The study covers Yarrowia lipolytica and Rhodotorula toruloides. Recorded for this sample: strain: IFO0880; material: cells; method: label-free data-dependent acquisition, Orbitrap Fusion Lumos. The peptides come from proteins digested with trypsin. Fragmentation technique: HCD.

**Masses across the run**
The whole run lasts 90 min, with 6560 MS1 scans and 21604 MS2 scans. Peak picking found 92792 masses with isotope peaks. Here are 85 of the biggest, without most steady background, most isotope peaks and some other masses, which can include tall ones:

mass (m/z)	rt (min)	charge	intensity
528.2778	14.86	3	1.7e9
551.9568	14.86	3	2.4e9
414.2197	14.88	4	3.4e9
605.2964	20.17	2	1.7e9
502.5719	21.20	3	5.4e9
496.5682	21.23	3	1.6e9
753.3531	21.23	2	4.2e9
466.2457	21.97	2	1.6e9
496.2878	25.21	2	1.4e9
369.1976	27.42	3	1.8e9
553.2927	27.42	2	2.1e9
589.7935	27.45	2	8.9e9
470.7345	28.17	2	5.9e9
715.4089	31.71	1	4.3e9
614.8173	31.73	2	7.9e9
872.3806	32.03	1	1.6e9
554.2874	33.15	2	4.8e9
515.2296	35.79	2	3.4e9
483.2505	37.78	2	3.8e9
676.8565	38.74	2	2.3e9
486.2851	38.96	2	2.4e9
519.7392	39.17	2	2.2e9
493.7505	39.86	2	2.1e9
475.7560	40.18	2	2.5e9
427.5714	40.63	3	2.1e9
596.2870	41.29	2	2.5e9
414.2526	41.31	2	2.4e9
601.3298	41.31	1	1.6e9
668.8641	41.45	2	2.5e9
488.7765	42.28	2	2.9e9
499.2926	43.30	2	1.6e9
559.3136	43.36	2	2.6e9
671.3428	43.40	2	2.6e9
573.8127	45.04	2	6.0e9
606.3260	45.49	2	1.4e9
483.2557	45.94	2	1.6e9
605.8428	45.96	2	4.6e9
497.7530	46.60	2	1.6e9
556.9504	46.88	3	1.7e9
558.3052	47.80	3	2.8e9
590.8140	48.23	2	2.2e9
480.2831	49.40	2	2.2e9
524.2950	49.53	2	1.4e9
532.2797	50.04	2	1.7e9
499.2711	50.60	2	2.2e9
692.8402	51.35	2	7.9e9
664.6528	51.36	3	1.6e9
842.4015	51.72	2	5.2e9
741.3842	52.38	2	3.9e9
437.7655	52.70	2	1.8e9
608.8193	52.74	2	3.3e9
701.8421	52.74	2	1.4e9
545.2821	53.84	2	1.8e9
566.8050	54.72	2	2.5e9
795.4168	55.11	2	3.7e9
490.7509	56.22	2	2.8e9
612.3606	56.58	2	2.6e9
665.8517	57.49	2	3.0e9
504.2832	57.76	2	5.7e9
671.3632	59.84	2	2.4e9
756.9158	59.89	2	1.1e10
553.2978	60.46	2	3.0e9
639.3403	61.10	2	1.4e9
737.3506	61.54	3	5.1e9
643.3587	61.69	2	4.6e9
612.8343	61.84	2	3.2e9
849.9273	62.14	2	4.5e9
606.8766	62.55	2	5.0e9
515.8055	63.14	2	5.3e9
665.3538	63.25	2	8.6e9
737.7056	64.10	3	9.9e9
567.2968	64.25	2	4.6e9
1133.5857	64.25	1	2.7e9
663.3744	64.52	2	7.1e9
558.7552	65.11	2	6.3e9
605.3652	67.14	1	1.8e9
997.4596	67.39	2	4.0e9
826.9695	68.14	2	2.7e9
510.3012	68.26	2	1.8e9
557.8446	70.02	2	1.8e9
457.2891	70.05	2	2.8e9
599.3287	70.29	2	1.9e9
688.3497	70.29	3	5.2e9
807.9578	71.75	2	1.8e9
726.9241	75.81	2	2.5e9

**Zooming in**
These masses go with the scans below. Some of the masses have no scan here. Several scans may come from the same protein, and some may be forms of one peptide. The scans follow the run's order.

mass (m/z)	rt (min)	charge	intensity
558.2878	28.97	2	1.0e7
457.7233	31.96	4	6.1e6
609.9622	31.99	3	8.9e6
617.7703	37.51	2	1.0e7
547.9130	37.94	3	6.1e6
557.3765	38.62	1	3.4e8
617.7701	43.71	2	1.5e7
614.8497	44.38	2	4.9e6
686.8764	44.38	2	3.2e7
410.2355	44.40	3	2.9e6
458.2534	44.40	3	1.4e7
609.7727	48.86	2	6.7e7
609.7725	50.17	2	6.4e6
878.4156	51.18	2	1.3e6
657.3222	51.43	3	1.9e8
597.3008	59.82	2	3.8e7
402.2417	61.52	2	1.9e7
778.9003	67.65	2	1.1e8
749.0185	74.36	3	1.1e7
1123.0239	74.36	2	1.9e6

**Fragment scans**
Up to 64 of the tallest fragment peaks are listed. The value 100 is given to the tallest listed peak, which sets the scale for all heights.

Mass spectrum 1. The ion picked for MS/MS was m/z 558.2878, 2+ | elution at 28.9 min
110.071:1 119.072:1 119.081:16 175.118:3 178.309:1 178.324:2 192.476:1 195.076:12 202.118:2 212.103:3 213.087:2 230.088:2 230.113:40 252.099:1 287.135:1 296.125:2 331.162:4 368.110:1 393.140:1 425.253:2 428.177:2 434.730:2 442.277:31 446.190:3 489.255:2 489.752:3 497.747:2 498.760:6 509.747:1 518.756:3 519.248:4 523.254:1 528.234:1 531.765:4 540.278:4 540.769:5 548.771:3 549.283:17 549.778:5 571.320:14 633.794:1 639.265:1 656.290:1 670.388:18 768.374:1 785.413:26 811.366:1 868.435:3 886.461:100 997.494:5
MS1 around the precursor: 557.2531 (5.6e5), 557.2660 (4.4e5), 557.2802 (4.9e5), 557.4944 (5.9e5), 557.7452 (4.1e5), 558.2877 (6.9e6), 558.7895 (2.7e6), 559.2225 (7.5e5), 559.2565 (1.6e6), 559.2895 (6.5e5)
Labelled peaks: y1 +R at 175.118, y4 +PGI at 442.277, y5 +E at 571.320, y6 +V at 670.388, y7 +D at 785.413, y8 +T at 886.461, b2 +TQ at 230.113, b3 +T at 331.162, b4 +D at 446.190, y4-NH3 at 425.253, y8-H2O^2+ at 434.730, y9-NH3 at 997.494, y9-H2O^2+ at 498.760, b2-H2O at 212.103, b2-NH3 at 213.087, b4-H2O at 428.177, b5-NH3 at 528.234, b6-H2O at 656.290, a2 at 202.118, precursor-H2O^2+ at 549.283, precursor-NH3^2+ at 549.778
ID: TQTDVEPGIR
Estimated confidence: 99%
Source protein: Other/SCY1 protein kinase (AAT19DRAFT_15193, A0A2T0A6T6)

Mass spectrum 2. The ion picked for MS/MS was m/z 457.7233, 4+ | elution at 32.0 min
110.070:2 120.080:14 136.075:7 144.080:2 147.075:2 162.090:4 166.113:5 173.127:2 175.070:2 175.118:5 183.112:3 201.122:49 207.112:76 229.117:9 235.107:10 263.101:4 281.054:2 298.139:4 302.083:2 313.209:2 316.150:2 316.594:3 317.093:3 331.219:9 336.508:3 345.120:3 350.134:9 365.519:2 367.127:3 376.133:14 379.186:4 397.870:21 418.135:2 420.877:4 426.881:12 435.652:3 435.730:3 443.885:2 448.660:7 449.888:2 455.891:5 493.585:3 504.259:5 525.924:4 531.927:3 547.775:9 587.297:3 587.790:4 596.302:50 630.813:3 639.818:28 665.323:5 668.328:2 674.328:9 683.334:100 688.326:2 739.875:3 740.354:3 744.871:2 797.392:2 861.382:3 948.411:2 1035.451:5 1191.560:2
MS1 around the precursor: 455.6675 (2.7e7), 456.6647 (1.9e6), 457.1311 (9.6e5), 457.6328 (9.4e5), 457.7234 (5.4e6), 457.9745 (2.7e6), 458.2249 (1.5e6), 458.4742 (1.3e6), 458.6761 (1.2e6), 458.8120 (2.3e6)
Labelled peaks: y1 +R at 175.118, y2 +R at 331.219, y2^2+ at 166.113, y6^2+ at 379.186, y7^2+ +I at 435.730, y8^2+ +H at 504.259, y8^3+ at 336.508, y9^2+ +S at 547.775, y9^3+ at 365.519, y10^2+ +P at 596.302, y10^3+ at 397.870, y11^2+ +S at 639.818, y11^3+ at 426.881, y12^2+ +S at 683.334, y12^3+ at 455.891, y13^2+ +L at 739.875, y13^3+ at 493.585, y14^2+ +D at 797.392, y14^3+ at 531.927, b2 +SF at 235.107, b3 +D at 350.134, y2-H2O at 313.209, y10-H2O^2+ at 587.297, y10-NH3^2+ at 587.790, y11-H2O^2+ at 630.813, y12-H2O^2+ at 674.328, a2 at 207.112, int(SS-CO) at 147.075, int(LS-CO) at 173.127, int(SS) at 175.070, int(LS-H2O) at 183.112, int(LS) at 201.122, int(DL) at 229.117, int(FD) at 263.101, int(DLS-H2O) at 298.139, int(DLS) at 316.150, H immonium at 110.070, F immonium at 120.080
ID: SFDLSSPSHISSHDRR
Estimated confidence: 99%
Source protein: Other/SCY1 protein kinase (AAT19DRAFT_15193, A0A2T0A6T6)

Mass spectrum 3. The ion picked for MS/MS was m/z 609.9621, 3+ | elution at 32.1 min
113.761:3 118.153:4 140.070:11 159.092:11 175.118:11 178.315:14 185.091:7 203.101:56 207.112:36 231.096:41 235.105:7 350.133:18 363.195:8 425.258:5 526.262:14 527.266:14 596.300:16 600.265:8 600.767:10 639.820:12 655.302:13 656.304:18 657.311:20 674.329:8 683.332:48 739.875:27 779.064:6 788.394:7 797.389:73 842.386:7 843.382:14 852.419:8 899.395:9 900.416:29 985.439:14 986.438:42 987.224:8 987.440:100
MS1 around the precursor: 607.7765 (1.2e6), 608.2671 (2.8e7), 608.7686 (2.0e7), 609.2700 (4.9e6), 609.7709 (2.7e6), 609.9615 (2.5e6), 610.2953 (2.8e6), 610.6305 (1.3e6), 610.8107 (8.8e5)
The same neutral mass as scan 2, at another charge and at about the same time. Shared peaks include that scan's b2, b3, y1, y10^2+, y11^2+, y12^2+, y13^2+ and y14^2+.
Labelled peaks: y1 +R at 175.118, y10^2+ at 596.300, y11^2+ +S at 639.820, y12^2+ +S at 683.332, y13^2+ +L at 739.875, y14^2+ +D at 797.389, b2 +SF at 235.105, b3 +D at 350.133, y12-H2O^2+ at 674.329, a2 at 207.112
ID: SFDLSSPSHISSHDRR
Estimated confidence: 90%
Source protein: Other/SCY1 protein kinase (AAT19DRAFT_15193, A0A2T0A6T6)

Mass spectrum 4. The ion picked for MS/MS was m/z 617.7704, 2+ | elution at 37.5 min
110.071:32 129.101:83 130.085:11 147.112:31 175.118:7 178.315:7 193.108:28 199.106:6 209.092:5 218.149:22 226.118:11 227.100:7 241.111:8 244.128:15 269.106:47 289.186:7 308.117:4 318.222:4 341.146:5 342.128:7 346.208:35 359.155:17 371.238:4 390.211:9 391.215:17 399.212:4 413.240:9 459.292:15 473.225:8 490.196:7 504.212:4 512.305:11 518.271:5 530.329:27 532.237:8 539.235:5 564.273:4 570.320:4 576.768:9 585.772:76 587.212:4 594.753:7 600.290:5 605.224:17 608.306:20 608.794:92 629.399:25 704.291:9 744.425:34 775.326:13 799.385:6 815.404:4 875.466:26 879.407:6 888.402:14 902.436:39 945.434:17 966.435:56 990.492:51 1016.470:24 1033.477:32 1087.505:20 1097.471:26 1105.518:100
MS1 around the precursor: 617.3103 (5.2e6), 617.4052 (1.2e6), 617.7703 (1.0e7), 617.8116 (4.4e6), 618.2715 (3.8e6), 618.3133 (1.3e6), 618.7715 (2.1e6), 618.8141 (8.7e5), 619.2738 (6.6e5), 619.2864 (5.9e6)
Labelled peaks: y1 +R at 175.118, y4 +ELM[Oxidation] at 564.273, y6 +EW at 879.407, y7 +S at 966.435, y8 +M at 1097.471, b2 +HM at 269.106, y3-CH4SO at 371.238, y6-CH4SO at 815.404, y7-CH4SO at 902.436, y8-CH4SO at 1033.477, a2 at 241.111, precursor-CH4SO^2+ at 585.772, H immonium at 110.071
ID: HMSEWELM[Oxidation]R
Estimated confidence: 90%
Source protein: BY PROTMAP: gi|472584306|gb|EMS21900.1| diamine N-acetyltransferase [Rhodosporidium toruloides NP11] gi|647395360|emb|CDR36702.1| RHTO0S02e05798g1_1 [Rhodosporidium toruloides] (FGENESH: predicted gene_8.308, A0A0K3CIX0)
Likely interfering peptide: KDDMDVALGAAK/2 at m/z 617.31, with y1 at 147.112, y2 at 218.149, b2 at 244.128, y3 at 289.186, y4 at 346.208, b3 at 359.155, y5 at 459.292, b4 at 490.196, y6 at 530.329, b5 at 605.224, y7 at 629.399, b6 at 704.291, y8 at 744.425, b7 at 775.326, y9 at 875.466, b9 at 945.434, y10 at 990.492, b10 at 1016.470, b11 at 1087.505, y11 at 1105.518

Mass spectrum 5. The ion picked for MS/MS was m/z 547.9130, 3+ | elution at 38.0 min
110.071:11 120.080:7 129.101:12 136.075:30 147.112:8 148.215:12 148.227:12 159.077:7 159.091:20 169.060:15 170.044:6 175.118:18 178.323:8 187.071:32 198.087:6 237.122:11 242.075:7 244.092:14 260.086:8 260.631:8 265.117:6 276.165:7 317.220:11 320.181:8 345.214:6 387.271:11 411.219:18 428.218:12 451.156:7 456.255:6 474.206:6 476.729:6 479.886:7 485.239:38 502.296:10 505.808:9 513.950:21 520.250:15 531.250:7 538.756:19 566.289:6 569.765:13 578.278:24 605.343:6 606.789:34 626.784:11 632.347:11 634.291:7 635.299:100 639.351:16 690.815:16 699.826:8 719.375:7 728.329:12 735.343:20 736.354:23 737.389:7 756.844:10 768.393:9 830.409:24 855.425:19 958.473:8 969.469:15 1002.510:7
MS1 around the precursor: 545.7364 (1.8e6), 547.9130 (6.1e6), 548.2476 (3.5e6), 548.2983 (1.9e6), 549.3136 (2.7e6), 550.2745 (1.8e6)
Labelled peaks: y1 +R at 175.118, y3 +VL at 387.271, y4 +D at 502.296, y5 +H at 639.351, y5^2+ at 320.181, y6 +E at 768.393, y7 +S at 855.425, y7^2+ at 428.218, y8 +N at 969.469, y8^2+ at 485.239, y9^2+ +W at 578.278, y10^2+ +G at 606.789, y11^2+ +G at 635.299, y12^2+ +E at 699.826, y13^2+ +G at 728.329, y14^2+ +G at 756.844, b2 +EG at 187.071, b3 +G at 244.092, y8-NH3^2+ at 476.729, y9-NH3^2+ at 569.765, y11-NH3^2+ at 626.784, y12-H2O^2+ at 690.815, b2-H2O at 169.060, a2 at 159.077, H immonium at 110.071, W immonium at 159.091
ID: EGGEGGWNSEHDVLR
Estimated confidence: 99%
Source protein: S1/P1 nuclease (FGENESH: predicted gene_10.65, A0A0K3CL07)

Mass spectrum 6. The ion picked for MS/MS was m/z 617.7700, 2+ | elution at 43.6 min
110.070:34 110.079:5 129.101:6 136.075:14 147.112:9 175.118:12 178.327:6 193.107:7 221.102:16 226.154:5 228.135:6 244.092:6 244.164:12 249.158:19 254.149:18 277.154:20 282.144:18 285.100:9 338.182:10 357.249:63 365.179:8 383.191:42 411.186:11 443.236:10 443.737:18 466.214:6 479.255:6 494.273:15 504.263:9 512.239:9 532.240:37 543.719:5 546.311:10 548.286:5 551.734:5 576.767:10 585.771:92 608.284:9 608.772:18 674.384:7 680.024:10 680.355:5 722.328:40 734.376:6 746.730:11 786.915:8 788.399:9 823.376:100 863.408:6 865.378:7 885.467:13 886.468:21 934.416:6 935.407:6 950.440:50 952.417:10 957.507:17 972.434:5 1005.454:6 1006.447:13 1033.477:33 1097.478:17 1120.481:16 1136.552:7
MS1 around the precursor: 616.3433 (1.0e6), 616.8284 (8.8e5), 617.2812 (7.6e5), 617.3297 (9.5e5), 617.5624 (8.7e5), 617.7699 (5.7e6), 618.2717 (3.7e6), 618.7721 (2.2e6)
Labelled peaks: y1 +R at 175.118, y4 +ELM at 548.286, y5 +W at 734.376, y6 +E at 863.408, y7 +S at 950.440, y8 +M[Oxidation] at 1097.478, b2 +HM[Oxidation] at 285.100, y8-CH4SO at 1033.477, b2-CH4SO at 221.102, b7-CH4SO at 865.378, precursor-CH4SO^2+ at 585.771, precursor-H2O^2+ at 608.772, H immonium at 110.070
ID: HM[Oxidation]SEWELMR
Estimated confidence: 90%
Source protein: BY PROTMAP: gi|472584306|gb|EMS21900.1| diamine N-acetyltransferase [Rhodosporidium toruloides NP11] gi|647395360|emb|CDR36702.1| RHTO0S02e05798g1_1 [Rhodosporidium toruloides] (FGENESH: predicted gene_8.308, A0A0K3CIX0)

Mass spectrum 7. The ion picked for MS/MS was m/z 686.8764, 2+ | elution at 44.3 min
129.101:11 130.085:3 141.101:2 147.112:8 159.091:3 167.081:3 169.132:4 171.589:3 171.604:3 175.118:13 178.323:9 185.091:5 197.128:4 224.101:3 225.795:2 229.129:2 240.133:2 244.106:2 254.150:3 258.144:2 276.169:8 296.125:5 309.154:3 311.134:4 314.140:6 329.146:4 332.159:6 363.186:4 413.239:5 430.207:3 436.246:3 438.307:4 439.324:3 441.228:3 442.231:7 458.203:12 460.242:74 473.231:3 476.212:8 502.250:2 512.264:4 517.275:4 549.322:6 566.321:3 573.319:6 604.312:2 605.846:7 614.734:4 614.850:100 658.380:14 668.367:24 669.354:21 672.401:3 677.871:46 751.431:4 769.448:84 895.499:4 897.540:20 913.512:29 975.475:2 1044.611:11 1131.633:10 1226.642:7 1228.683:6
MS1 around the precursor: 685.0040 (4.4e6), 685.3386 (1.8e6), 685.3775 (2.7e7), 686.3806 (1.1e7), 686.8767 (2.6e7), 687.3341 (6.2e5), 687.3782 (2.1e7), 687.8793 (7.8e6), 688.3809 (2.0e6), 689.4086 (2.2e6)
Labelled peaks: y1 +K at 147.112, y3 +SE at 363.186, y4 +P at 460.242, y5 +I at 573.319, y6 +V at 672.401, y7 +P at 769.448, y8 +K at 897.540, y9 +F at 1044.611, y10 +S at 1131.633, y10^2+ at 566.321, y11 +P at 1228.683, y11^2+ at 614.850, b4 at 329.146, b5 +F at 476.212, b6 +K at 604.312, b9 +PVI at 913.512, b12 +PSE at 1226.642, y1-H2O at 129.101, y1-NH3 at 130.085, y2-H2O at 258.144, y4-H2O at 442.231, y7-H2O at 751.431, y11-H2O^2+ at 605.846, b3-H2O at 224.101, b4-H2O at 311.134, b5-H2O at 458.203, b9-H2O at 895.499, precursor-H2O^2+ at 677.871, int(SP-H2O) at 167.081, int(PV-CO) at 169.132, int(SP) at 185.091, int(PV) at 197.128, int(FK) at 276.169, int(PSF) at 332.159, int(KPVI) at 438.307
ID: GSPSFKPVIPSEK
Estimated confidence: 99%
Source protein: BY PROTMAP: gi|472581288|gb|EMS19032.1| phenylacetyl-CoA ligase [Rhodosporidium toruloides NP11] gi|647399913|emb|CDR44894.1| RHTO0S10e02696g1_1 [Rhodosporidium toruloides] (FGENESH: predicted gene_6.288, A0A0K3CG56)

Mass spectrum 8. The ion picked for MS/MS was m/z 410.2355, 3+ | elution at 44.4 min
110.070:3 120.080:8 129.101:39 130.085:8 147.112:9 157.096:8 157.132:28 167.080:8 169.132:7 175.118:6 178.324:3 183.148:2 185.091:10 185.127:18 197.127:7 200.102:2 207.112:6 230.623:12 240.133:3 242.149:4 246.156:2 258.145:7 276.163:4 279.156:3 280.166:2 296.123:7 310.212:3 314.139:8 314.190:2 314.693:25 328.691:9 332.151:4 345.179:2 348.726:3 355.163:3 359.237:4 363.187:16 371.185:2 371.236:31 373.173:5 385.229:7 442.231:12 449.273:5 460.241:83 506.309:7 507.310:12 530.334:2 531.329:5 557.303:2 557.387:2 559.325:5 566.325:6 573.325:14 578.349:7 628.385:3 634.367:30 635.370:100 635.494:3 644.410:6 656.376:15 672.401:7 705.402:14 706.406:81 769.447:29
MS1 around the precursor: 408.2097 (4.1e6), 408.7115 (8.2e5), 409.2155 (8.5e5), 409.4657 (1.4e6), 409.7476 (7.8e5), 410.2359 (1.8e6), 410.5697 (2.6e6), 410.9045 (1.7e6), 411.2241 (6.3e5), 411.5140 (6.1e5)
Against scan 7, the neutral mass is about 144.05 Da lighter. The two peak together, so the shorter may have broken off the longer in the ion source. The peaks in common include scan 7's y1, y3, y4, y5, y6 and y10^2+. Shifted by that mass: that scan's b4 to 185.091 (b2 here), b9 to 769.447 (b7 here).
Labelled peaks: y1 +K at 147.112, y3 +SE at 363.187, y4 +P at 460.241, y4^2+ at 230.623, y5 +I at 573.325, y6 +V at 672.401, y8^2+ +KP at 449.273, y10^2+ +SF at 566.325, b2 +PS at 185.091, b5 +FKP at 557.303, b5^2+ at 279.156, b6 +V at 656.376, b6^2+ at 328.691, b7 +I at 769.447, b7^2+ at 385.229, y1-H2O at 129.101, y1-NH3 at 130.085, y2-H2O at 258.145, y3-H2O at 345.179, y4-H2O at 442.231, b2-H2O at 167.080, a2 at 157.096, int(PVI) at 310.212, F immonium at 120.080
ID: PSFKPVIPSEK
Estimated confidence: 99%
Source protein: BY PROTMAP: gi|472581288|gb|EMS19032.1| phenylacetyl-CoA ligase [Rhodosporidium toruloides NP11] gi|647399913|emb|CDR44894.1| RHTO0S10e02696g1_1 [Rhodosporidium toruloides] (FGENESH: predicted gene_6.288, A0A0K3CG56)

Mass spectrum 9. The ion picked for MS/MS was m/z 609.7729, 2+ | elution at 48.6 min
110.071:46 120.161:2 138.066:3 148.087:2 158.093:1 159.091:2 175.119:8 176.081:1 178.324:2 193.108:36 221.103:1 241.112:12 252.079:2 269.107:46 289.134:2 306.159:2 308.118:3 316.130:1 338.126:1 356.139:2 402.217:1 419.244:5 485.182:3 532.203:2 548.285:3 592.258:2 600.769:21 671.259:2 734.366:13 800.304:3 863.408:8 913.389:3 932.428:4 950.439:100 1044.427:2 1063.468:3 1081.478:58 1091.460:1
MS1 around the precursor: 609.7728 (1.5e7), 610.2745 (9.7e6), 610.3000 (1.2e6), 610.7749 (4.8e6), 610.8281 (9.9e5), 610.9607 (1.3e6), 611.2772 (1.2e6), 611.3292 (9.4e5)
Compared with scan 6, this peptide measures about 15.99 Da lighter. Recurring here: scan 6's y1, y4, y5, y6 and y7. Shifted by that mass: scan 6's b2 to 269.107, y8 to 1081.478.
Labelled peaks: y1 +R at 175.119, y2 +M at 306.159, y3 +L at 419.244, y4 +E at 548.285, y5 +W at 734.366, y6 +E at 863.408, y7 +S at 950.439, y8 +M at 1081.478, b2 +HM at 269.107, b3 +S at 356.139, b4 +E at 485.182, b5 +W at 671.259, b6 +E at 800.304, b7 +L at 913.389, b8 +M at 1044.427, y1-NH3 at 158.093, y2-NH3 at 289.134, y3-NH3 at 402.217, y7-H2O at 932.428, y8-H2O at 1063.468, b3-H2O at 338.126, a2 at 241.112, precursor-H2O^2+ at 600.769, int(EW) at 316.130, int(SEWE) at 532.203, H immonium at 110.071, W immonium at 159.091
ID: HMSEWELMR
Estimated confidence: 99%
Source protein: BY PROTMAP: gi|472584306|gb|EMS21900.1| diamine N-acetyltransferase [Rhodosporidium toruloides NP11] gi|647395360|emb|CDR36702.1| RHTO0S02e05798g1_1 [Rhodosporidium toruloides] (FGENESH: predicted gene_8.308, A0A0K3CIX0)

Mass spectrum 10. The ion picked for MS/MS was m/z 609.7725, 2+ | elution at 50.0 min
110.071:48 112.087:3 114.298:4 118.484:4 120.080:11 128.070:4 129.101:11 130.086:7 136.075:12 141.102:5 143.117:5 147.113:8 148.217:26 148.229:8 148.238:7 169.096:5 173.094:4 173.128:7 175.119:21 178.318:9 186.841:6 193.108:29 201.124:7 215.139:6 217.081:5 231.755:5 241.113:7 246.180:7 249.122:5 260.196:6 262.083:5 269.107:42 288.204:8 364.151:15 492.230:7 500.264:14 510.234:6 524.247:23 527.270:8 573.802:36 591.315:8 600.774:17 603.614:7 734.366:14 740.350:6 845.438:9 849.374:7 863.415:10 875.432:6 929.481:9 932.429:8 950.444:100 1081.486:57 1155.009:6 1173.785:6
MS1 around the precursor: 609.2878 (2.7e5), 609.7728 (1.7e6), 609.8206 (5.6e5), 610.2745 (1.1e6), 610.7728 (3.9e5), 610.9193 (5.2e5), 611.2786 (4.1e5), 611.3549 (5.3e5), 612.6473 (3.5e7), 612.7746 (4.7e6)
Same precursor as scan 9. The peaks in common include scan 9's b2, y1, y5, y6, y7 and y8.
Labelled peaks: y1 +R at 175.119, y5 at 734.366, y6 +E at 863.415, y7 +S at 950.444, y8 +M at 1081.486, b2 +HM at 269.107, y7-H2O at 932.429, a2 at 241.113, precursor-H2O^2+ at 600.774, int(SE) at 217.081, H immonium at 110.071, R-NH3 immonium at 112.087
ID: HMSEWELMR
Estimated confidence: 99%
Source protein: BY PROTMAP: gi|472584306|gb|EMS21900.1| diamine N-acetyltransferase [Rhodosporidium toruloides NP11] gi|647395360|emb|CDR36702.1| RHTO0S02e05798g1_1 [Rhodosporidium toruloides] (FGENESH: predicted gene_8.308, A0A0K3CIX0)

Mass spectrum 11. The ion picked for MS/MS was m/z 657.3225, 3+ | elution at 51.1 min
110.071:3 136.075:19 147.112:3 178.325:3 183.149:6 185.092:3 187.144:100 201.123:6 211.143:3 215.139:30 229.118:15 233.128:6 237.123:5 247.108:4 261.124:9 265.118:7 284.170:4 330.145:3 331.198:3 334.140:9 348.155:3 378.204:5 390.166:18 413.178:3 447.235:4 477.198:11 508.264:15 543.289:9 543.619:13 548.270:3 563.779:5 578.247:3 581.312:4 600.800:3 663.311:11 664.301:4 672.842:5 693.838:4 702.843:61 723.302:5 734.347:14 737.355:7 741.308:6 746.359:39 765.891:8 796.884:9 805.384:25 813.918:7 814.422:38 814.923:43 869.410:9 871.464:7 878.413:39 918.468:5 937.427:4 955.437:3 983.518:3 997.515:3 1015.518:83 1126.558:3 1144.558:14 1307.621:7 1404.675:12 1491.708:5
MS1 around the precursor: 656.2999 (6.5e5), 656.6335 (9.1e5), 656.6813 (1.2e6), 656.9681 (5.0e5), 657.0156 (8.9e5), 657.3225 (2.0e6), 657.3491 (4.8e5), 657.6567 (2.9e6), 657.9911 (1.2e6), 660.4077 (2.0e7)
Labelled peaks: y1 +K at 147.112, y2 +H at 284.170, y3 +Y at 447.235, y5 +SE at 663.311, y6 +A at 734.347, y7 +A at 805.384, y8 +I at 918.468, y9 +P at 1015.518, y9^2+ at 508.264, y10 +E at 1144.558, y11 +Y at 1307.621, y12 +P at 1404.675, y12^2+ at 702.843, y13 +S at 1491.708, y13^2+ at 746.359, y14^2+ +T at 796.884, y15^2+ +Y at 878.413, b2 +TI at 215.139, b3 +Y at 378.204, b8 at 955.437, y9-H2O at 997.515, y10-H2O at 1126.558, y10-H2O^2+ at 563.779, y12-H2O^2+ at 693.838, y13-H2O^2+ at 737.355, y15-H2O^2+ at 869.410, b5-H2O at 548.270, b8-H2O at 937.427, a2 at 187.144, int(PI-CO) at 183.149, int(SP) at 185.092, int(PI) at 211.143, int(PY-CO) at 233.128, int(YT-CO) at 237.123, int(YT-H2O) at 247.108, int(PY) at 261.124, int(YT) at 265.118, int(SPY-H2O) at 330.145, int(SPY) at 348.155, int(PYE) at 390.166, int(SPYE) at 477.198, H immonium at 110.071, Y immonium at 136.075
ID: TIYTSPYEPIAASEYHK
Estimated confidence: 99%
Source protein: BY PROTMAP: gi|472581288|gb|EMS19032.1| phenylacetyl-CoA ligase [Rhodosporidium toruloides NP11] gi|647399913|emb|CDR44894.1| RHTO0S10e02696g1_1 [Rhodosporidium toruloides] (FGENESH: predicted gene_6.288, A0A0K3CG56)

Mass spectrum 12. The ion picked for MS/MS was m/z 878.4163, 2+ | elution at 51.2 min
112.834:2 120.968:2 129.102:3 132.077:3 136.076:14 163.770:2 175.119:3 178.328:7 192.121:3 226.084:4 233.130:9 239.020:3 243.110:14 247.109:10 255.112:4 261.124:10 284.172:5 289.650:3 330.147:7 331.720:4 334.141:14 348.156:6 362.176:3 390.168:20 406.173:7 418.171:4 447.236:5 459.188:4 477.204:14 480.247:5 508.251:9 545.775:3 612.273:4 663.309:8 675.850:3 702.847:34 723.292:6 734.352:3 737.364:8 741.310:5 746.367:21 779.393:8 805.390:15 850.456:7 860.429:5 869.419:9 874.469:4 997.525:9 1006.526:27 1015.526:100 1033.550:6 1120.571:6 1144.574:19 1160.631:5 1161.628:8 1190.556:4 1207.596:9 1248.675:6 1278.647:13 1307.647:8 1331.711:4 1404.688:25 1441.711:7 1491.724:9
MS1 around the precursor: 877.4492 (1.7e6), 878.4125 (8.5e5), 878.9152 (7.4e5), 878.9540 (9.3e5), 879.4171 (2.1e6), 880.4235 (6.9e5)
Compared with scan 11, the neutral mass is about 214.13 Da lighter. The peaks in common include scan 11's y7, y9, y10, y11, y12, y12^2+, y13 and y13^2+. Moved by the same mass: scan 11's b8 to 741.310 (b6 here).
Labelled peaks: y2 +HK at 284.172, y3 +Y at 447.236, y5 +SE at 663.309, y6 +A at 734.352, y7 +A at 805.390, y9 +PI at 1015.526, y10 +E at 1144.574, y11 +Y at 1307.647, y12 +P at 1404.688, y12^2+ at 702.847, y13 +S at 1491.724, y13^2+ at 746.367, b5 at 612.273, b6 +E at 741.310, y1-H2O at 129.102, y9-H2O at 997.525, y13-H2O^2+ at 737.364, b2-H2O at 247.109, b3-H2O at 334.141, b6-H2O at 723.292, precursor-H2O^2+ at 869.419, int(PY-CO) at 233.130, int(PY) at 261.124, int(SPY-H2O) at 330.147, int(SPY) at 348.156, int(PYE) at 390.168, int(SPYE) at 477.204, Y immonium at 136.076
ID: YTSPYEPIAASEYHK
Estimated confidence: 99%
Source protein: BY PROTMAP: gi|472581288|gb|EMS19032.1| phenylacetyl-CoA ligase [Rhodosporidium toruloides NP11] gi|647399913|emb|CDR44894.1| RHTO0S10e02696g1_1 [Rhodosporidium toruloides] (FGENESH: predicted gene_6.288, A0A0K3CG56)

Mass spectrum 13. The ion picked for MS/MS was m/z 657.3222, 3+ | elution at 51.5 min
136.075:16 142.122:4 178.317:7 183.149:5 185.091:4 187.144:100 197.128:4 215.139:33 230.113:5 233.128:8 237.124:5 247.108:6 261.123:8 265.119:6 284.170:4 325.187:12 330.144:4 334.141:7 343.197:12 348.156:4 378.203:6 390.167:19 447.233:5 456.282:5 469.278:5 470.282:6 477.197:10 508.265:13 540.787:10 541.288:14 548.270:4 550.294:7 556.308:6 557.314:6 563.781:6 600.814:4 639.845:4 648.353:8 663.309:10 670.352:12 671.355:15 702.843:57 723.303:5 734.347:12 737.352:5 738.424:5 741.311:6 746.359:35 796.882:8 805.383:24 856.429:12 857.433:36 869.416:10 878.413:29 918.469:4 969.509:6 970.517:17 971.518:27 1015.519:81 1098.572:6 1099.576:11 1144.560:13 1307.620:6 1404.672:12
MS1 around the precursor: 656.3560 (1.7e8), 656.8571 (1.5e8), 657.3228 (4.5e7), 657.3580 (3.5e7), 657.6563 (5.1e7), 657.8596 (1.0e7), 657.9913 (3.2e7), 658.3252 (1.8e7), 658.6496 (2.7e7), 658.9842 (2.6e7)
The same precursor as scan 11 and at about the same time. The peaks in common include scan 11's y9^2+, y10, y11, y12, y12^2+, y13^2+, y14^2+ and y15^2+.
Labelled peaks: y2 +HK at 284.170, y3 +Y at 447.233, y5 +SE at 663.309, y6 +A at 734.347, y7 +A at 805.383, y8 +I at 918.469, y9 +P at 1015.519, y9^2+ at 508.265, y10 +E at 1144.560, y11 +Y at 1307.620, y12 +P at 1404.672, y12^2+ at 702.843, y13^2+ +S at 746.359, y14^2+ +T at 796.882, y15^2+ +Y at 878.413, b2 +TI at 215.139, b3 +Y at 378.203, y10-H2O^2+ at 563.781, y13-H2O^2+ at 737.352, y15-H2O^2+ at 869.416, b2-H2O at 197.128, b5-H2O at 548.270, a2 at 187.144, int(SP) at 185.091, int(AAS) at 230.113, int(PY-CO) at 233.128, int(YT-CO) at 237.124, int(YT-H2O) at 247.108, int(PY) at 261.123, int(YT) at 265.119, int(SPY-H2O) at 330.144, int(SPY) at 348.156, int(PYE) at 390.167, int(SPYE) at 477.197, Y immonium at 136.075
ID: TIYTSPYEPIAASEYHK
Estimated confidence: 99%
Source protein: BY PROTMAP: gi|472581288|gb|EMS19032.1| phenylacetyl-CoA ligase [Rhodosporidium toruloides NP11] gi|647399913|emb|CDR44894.1| RHTO0S10e02696g1_1 [Rhodosporidium toruloides] (FGENESH: predicted gene_6.288, A0A0K3CG56)
Likely interfering peptide: LTQLWNSPAGPK/2 at m/z 656.36, with b3 at 343.197, b4 at 456.282, y5 at 469.278, y6 at 556.308, y7 at 670.352, y8 at 856.429, y9 at 969.509

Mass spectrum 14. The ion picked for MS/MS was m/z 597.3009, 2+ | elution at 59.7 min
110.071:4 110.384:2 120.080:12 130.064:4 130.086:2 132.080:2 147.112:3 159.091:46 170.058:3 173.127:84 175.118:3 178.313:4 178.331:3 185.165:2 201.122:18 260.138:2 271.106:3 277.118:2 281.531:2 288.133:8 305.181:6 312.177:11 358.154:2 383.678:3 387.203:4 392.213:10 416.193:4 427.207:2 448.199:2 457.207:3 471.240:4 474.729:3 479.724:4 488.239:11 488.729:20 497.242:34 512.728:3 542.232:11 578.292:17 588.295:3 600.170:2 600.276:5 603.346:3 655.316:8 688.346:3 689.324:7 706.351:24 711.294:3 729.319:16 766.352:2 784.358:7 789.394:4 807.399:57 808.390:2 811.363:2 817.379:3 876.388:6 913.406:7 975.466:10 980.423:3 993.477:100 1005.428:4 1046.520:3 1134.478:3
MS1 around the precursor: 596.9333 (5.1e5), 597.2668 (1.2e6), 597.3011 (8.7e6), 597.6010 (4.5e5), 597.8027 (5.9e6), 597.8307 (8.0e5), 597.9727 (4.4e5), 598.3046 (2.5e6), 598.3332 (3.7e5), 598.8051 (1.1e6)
Labelled peaks: y1 +K at 147.112, y3 +GT at 305.181, y4 +S at 392.213, y5 +W at 578.292, y6 +Q at 706.351, y7 +T at 807.399, y8 +W at 993.477, y8^2+ at 497.242, b2 +SI at 201.122, b3 +W at 387.203, y1-NH3 at 130.086, y6-H2O at 688.346, y6-NH3 at 689.324, y7-H2O at 789.394, y8-H2O at 975.466, y8-H2O^2+ at 488.239, y8-NH3^2+ at 488.729, a2 at 173.127, precursor-H2O^2+ at 588.295, int(WT-CO) at 260.138, int(WT) at 288.133, int(WTQ) at 416.193, W immonium at 159.091
ID: SIWTQWSGTK
Estimated confidence: 99%
Source protein: Other/SCY1 protein kinase (AAT19DRAFT_15193, A0A2T0A6T6)

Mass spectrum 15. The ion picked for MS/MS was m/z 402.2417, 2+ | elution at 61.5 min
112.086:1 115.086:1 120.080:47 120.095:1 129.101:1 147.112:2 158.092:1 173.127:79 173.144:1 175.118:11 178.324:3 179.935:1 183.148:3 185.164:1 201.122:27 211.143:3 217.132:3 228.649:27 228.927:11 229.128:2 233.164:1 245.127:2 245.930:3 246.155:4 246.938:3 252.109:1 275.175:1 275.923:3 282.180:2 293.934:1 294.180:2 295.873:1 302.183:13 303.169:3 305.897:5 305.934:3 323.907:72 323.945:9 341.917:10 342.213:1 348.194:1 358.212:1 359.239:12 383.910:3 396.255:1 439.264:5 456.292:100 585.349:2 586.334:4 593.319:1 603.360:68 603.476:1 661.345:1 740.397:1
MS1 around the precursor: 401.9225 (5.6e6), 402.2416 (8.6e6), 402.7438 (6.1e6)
Labelled peaks: y1 +R at 175.118, y2 +A at 246.155, y3 +L at 359.239, y4 +P at 456.292, y4^2+ at 228.649, y5 +F at 603.360, y5^2+ at 302.183, b2 +SL at 201.122, b3 +F at 348.194, y1-NH3 at 158.092, y2-NH3 at 229.128, y3-NH3 at 342.213, y4-NH3 at 439.264, y5-NH3 at 586.334, a2 at 173.127, int(PL-CO) at 183.148, int(PL) at 211.143, int(FP-CO) at 217.132, int(FP) at 245.127, int(PLA) at 282.180, int(LFP) at 358.212, R-NH3 immonium at 112.086, F immonium at 120.080
ID: SLFPLAR
Estimated confidence: 85%
Source protein: Other/SCY1 protein kinase (AAT19DRAFT_15193, A0A2T0A6T6)

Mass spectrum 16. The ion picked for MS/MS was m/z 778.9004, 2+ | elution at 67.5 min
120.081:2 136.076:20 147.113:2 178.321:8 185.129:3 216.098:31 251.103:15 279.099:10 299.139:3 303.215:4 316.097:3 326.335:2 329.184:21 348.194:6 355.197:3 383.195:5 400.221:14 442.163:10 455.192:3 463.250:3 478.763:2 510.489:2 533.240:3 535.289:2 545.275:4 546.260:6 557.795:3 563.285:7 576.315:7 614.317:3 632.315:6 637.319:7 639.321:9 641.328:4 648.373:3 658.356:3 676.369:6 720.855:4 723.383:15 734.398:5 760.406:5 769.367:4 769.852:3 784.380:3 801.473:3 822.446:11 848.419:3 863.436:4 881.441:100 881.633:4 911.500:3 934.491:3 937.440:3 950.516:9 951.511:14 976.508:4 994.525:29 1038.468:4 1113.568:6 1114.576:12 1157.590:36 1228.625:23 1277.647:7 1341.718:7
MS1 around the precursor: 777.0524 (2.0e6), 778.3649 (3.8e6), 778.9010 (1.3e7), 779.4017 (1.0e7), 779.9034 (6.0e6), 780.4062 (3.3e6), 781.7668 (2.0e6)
Labelled peaks: y1 +K at 147.113, y5 at 463.250, y7 +SS at 637.319, y8 +F at 784.380, y9 +P at 881.441, y10 +L at 994.525, y11 +Y at 1157.590, y12 +A at 1228.625, y13 +L at 1341.718, b2 +TN at 216.098, b3 +L at 329.184, b4 +A at 400.221, b5 +Y at 563.285, b6 +L at 676.369, y9-H2O at 863.436, y10-H2O at 976.508, b4-NH3 at 383.195, b5-H2O at 545.275, b5-NH3 at 546.260, b6-H2O at 658.356, a5 at 535.289, a6 at 648.373, int(LA) at 185.129, int(LAY) at 348.194, F immonium at 120.081, Y immonium at 136.076
ID: TNLAYLPFSSGTTGK
Estimated confidence: 99%
Source protein: BY PROTMAP: gi|472581288|gb|EMS19032.1| phenylacetyl-CoA ligase [Rhodosporidium toruloides NP11] gi|647399913|emb|CDR44894.1| RHTO0S10e02696g1_1 [Rhodosporidium toruloides] (FGENESH: predicted gene_6.288, A0A0K3CG56)

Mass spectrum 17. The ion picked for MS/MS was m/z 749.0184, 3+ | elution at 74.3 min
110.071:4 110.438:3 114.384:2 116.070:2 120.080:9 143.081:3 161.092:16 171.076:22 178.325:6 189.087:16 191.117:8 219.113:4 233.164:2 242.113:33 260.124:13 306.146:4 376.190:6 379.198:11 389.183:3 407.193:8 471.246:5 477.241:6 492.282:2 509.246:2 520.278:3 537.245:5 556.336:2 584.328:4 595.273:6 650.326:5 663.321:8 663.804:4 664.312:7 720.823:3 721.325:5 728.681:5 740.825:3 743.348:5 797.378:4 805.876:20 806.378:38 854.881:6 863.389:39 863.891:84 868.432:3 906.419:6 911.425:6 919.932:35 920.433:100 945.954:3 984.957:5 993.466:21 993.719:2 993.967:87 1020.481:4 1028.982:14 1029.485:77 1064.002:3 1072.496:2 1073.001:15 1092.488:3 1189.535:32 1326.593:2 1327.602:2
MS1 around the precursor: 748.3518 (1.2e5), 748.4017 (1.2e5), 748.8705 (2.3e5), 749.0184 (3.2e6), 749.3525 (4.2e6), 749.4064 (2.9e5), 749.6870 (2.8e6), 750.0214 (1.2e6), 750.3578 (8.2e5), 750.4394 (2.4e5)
Labelled peaks: y3 +SNR at 376.190, y4 +T at 477.241, y5 +W at 663.321, y7 +GW at 906.419, y9 +GE at 1092.488, y10 +P at 1189.535, y10^2+ at 595.273, y11 +H at 1326.593, y11^2+ at 663.804, y12^2+ +N at 720.823, y14^2+ +LG at 805.876, y15^2+ +D at 863.389, y16^2+ +L at 919.932, y17^2+ +F at 993.466, y18^2+ +A at 1028.982, y19^2+ +S at 1072.496, b2 +TS at 189.087, b3 +A at 260.124, b4 +F at 407.193, b5 +L at 520.278, y13-NH3^2+ at 740.825, y15-NH3^2+ at 854.881, y16-NH3^2+ at 911.425, y17-NH3^2+ at 984.957, b2-H2O at 171.076, b3-H2O at 242.113, b4-H2O at 389.183, a2 at 161.092, a4 at 379.198, a5 at 492.282, precursor-NH3^3+ at 743.348, int(AF-CO) at 191.117, int(AF) at 219.113, int(SAF) at 306.146, H immonium at 110.071, F immonium at 120.080, y14^2+ isotope at 806.378, y11 isotope at 1327.602
ID: TSAFLDLGNHPGEGWWTSNR
Estimated confidence: 99%
Source protein: Other/SCY1 protein kinase (AAT19DRAFT_15193, A0A2T0A6T6)

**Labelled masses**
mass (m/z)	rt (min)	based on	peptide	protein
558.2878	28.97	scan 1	TQTDVEPGIR	Other/SCY1 protein kinase (A0A2T0A6T6)
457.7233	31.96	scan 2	SFDLSSPSHISSHDRR	Other/SCY1 protein kinase (A0A2T0A6T6)
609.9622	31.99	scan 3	SFDLSSPSHISSHDRR	Other/SCY1 protein kinase (A0A2T0A6T6)
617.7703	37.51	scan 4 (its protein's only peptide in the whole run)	HMSEWELM[Oxidation]R	BY PROTMAP: gi|472584306|gb|EMS21900.1| diamine N-acetyltransferase [Rhodosporidium toruloides NP11] gi|647395360|emb|CDR36702.1| RHTO0S02e05798g1_1 [Rhodosporidium toruloides] (A0A0K3CIX0) (rests on one peptide)
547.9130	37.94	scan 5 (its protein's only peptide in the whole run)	EGGEGGWNSEHDVLR	S1/P1 nuclease (A0A0K3CL07) (rests on one peptide)
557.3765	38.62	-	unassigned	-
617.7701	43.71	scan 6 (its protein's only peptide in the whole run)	HM[Oxidation]SEWELMR	BY PROTMAP: gi|472584306|gb|EMS21900.1| diamine N-acetyltransferase [Rhodosporidium toruloides NP11] gi|647395360|emb|CDR36702.1| RHTO0S02e05798g1_1 [Rhodosporidium toruloides] (A0A0K3CIX0) (rests on one peptide)
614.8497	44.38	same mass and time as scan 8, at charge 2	PSFKPVIPSEK	BY PROTMAP: gi|472581288|gb|EMS19032.1| phenylacetyl-CoA ligase [Rhodosporidium toruloides NP11] gi|647399913|emb|CDR44894.1| RHTO0S10e02696g1_1 [Rhodosporidium toruloides] (A0A0K3CG56)
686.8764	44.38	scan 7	GSPSFKPVIPSEK	BY PROTMAP: gi|472581288|gb|EMS19032.1| phenylacetyl-CoA ligase [Rhodosporidium toruloides NP11] gi|647399913|emb|CDR44894.1| RHTO0S10e02696g1_1 [Rhodosporidium toruloides] (A0A0K3CG56)
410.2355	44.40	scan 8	PSFKPVIPSEK	BY PROTMAP: gi|472581288|gb|EMS19032.1| phenylacetyl-CoA ligase [Rhodosporidium toruloides NP11] gi|647399913|emb|CDR44894.1| RHTO0S10e02696g1_1 [Rhodosporidium toruloides] (A0A0K3CG56)
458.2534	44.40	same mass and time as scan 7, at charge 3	GSPSFKPVIPSEK	BY PROTMAP: gi|472581288|gb|EMS19032.1| phenylacetyl-CoA ligase [Rhodosporidium toruloides NP11] gi|647399913|emb|CDR44894.1| RHTO0S10e02696g1_1 [Rhodosporidium toruloides] (A0A0K3CG56)
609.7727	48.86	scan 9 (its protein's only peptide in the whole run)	HMSEWELMR	BY PROTMAP: gi|472584306|gb|EMS21900.1| diamine N-acetyltransferase [Rhodosporidium toruloides NP11] gi|647395360|emb|CDR36702.1| RHTO0S02e05798g1_1 [Rhodosporidium toruloides] (A0A0K3CIX0) (rests on one peptide)
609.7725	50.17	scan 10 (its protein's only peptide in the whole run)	HMSEWELMR	BY PROTMAP: gi|472584306|gb|EMS21900.1| diamine N-acetyltransferase [Rhodosporidium toruloides NP11] gi|647395360|emb|CDR36702.1| RHTO0S02e05798g1_1 [Rhodosporidium toruloides] (A0A0K3CIX0) (rests on one peptide)
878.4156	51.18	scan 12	YTSPYEPIAASEYHK	BY PROTMAP: gi|472581288|gb|EMS19032.1| phenylacetyl-CoA ligase [Rhodosporidium toruloides NP11] gi|647399913|emb|CDR44894.1| RHTO0S10e02696g1_1 [Rhodosporidium toruloides] (A0A0K3CG56)
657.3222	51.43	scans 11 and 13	TIYTSPYEPIAASEYHK	BY PROTMAP: gi|472581288|gb|EMS19032.1| phenylacetyl-CoA ligase [Rhodosporidium toruloides NP11] gi|647399913|emb|CDR44894.1| RHTO0S10e02696g1_1 [Rhodosporidium toruloides] (A0A0K3CG56)
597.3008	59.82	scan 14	SIWTQWSGTK	Other/SCY1 protein kinase (A0A2T0A6T6)
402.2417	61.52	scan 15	SLFPLAR	Other/SCY1 protein kinase (A0A2T0A6T6)
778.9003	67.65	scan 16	TNLAYLPFSSGTTGK	BY PROTMAP: gi|472581288|gb|EMS19032.1| phenylacetyl-CoA ligase [Rhodosporidium toruloides NP11] gi|647399913|emb|CDR44894.1| RHTO0S10e02696g1_1 [Rhodosporidium toruloides] (A0A0K3CG56)
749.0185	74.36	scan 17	TSAFLDLGNHPGEGWWTSNR	Other/SCY1 protein kinase (A0A2T0A6T6)
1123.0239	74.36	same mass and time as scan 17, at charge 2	TSAFLDLGNHPGEGWWTSNR	Other/SCY1 protein kinase (A0A2T0A6T6)

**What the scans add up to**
- Scans 1, 2, 3, 14, 15 and 17: 5 peptides of Other/SCY1 protein kinase (AAT19DRAFT_15193, A0A2T0A6T6). These scans cover residues 45-54, 65-87, 290-309 and 489-498 of its 986 residues.
- Scans 7, 8, 11, 12, 13 and 16: 5 peptides of BY PROTMAP: gi|472581288|gb|EMS19032.1| phenylacetyl-CoA ligase [Rhodosporidium toruloides NP11] gi|647399913|emb|CDR44894.1| RHTO0S10e02696g1_1 [Rhodosporidium toruloides] (FGENESH: predicted gene_6.288, A0A0K3CG56). These scans cover residues 2-18, 175-187 and 191-205 of its 553 residues.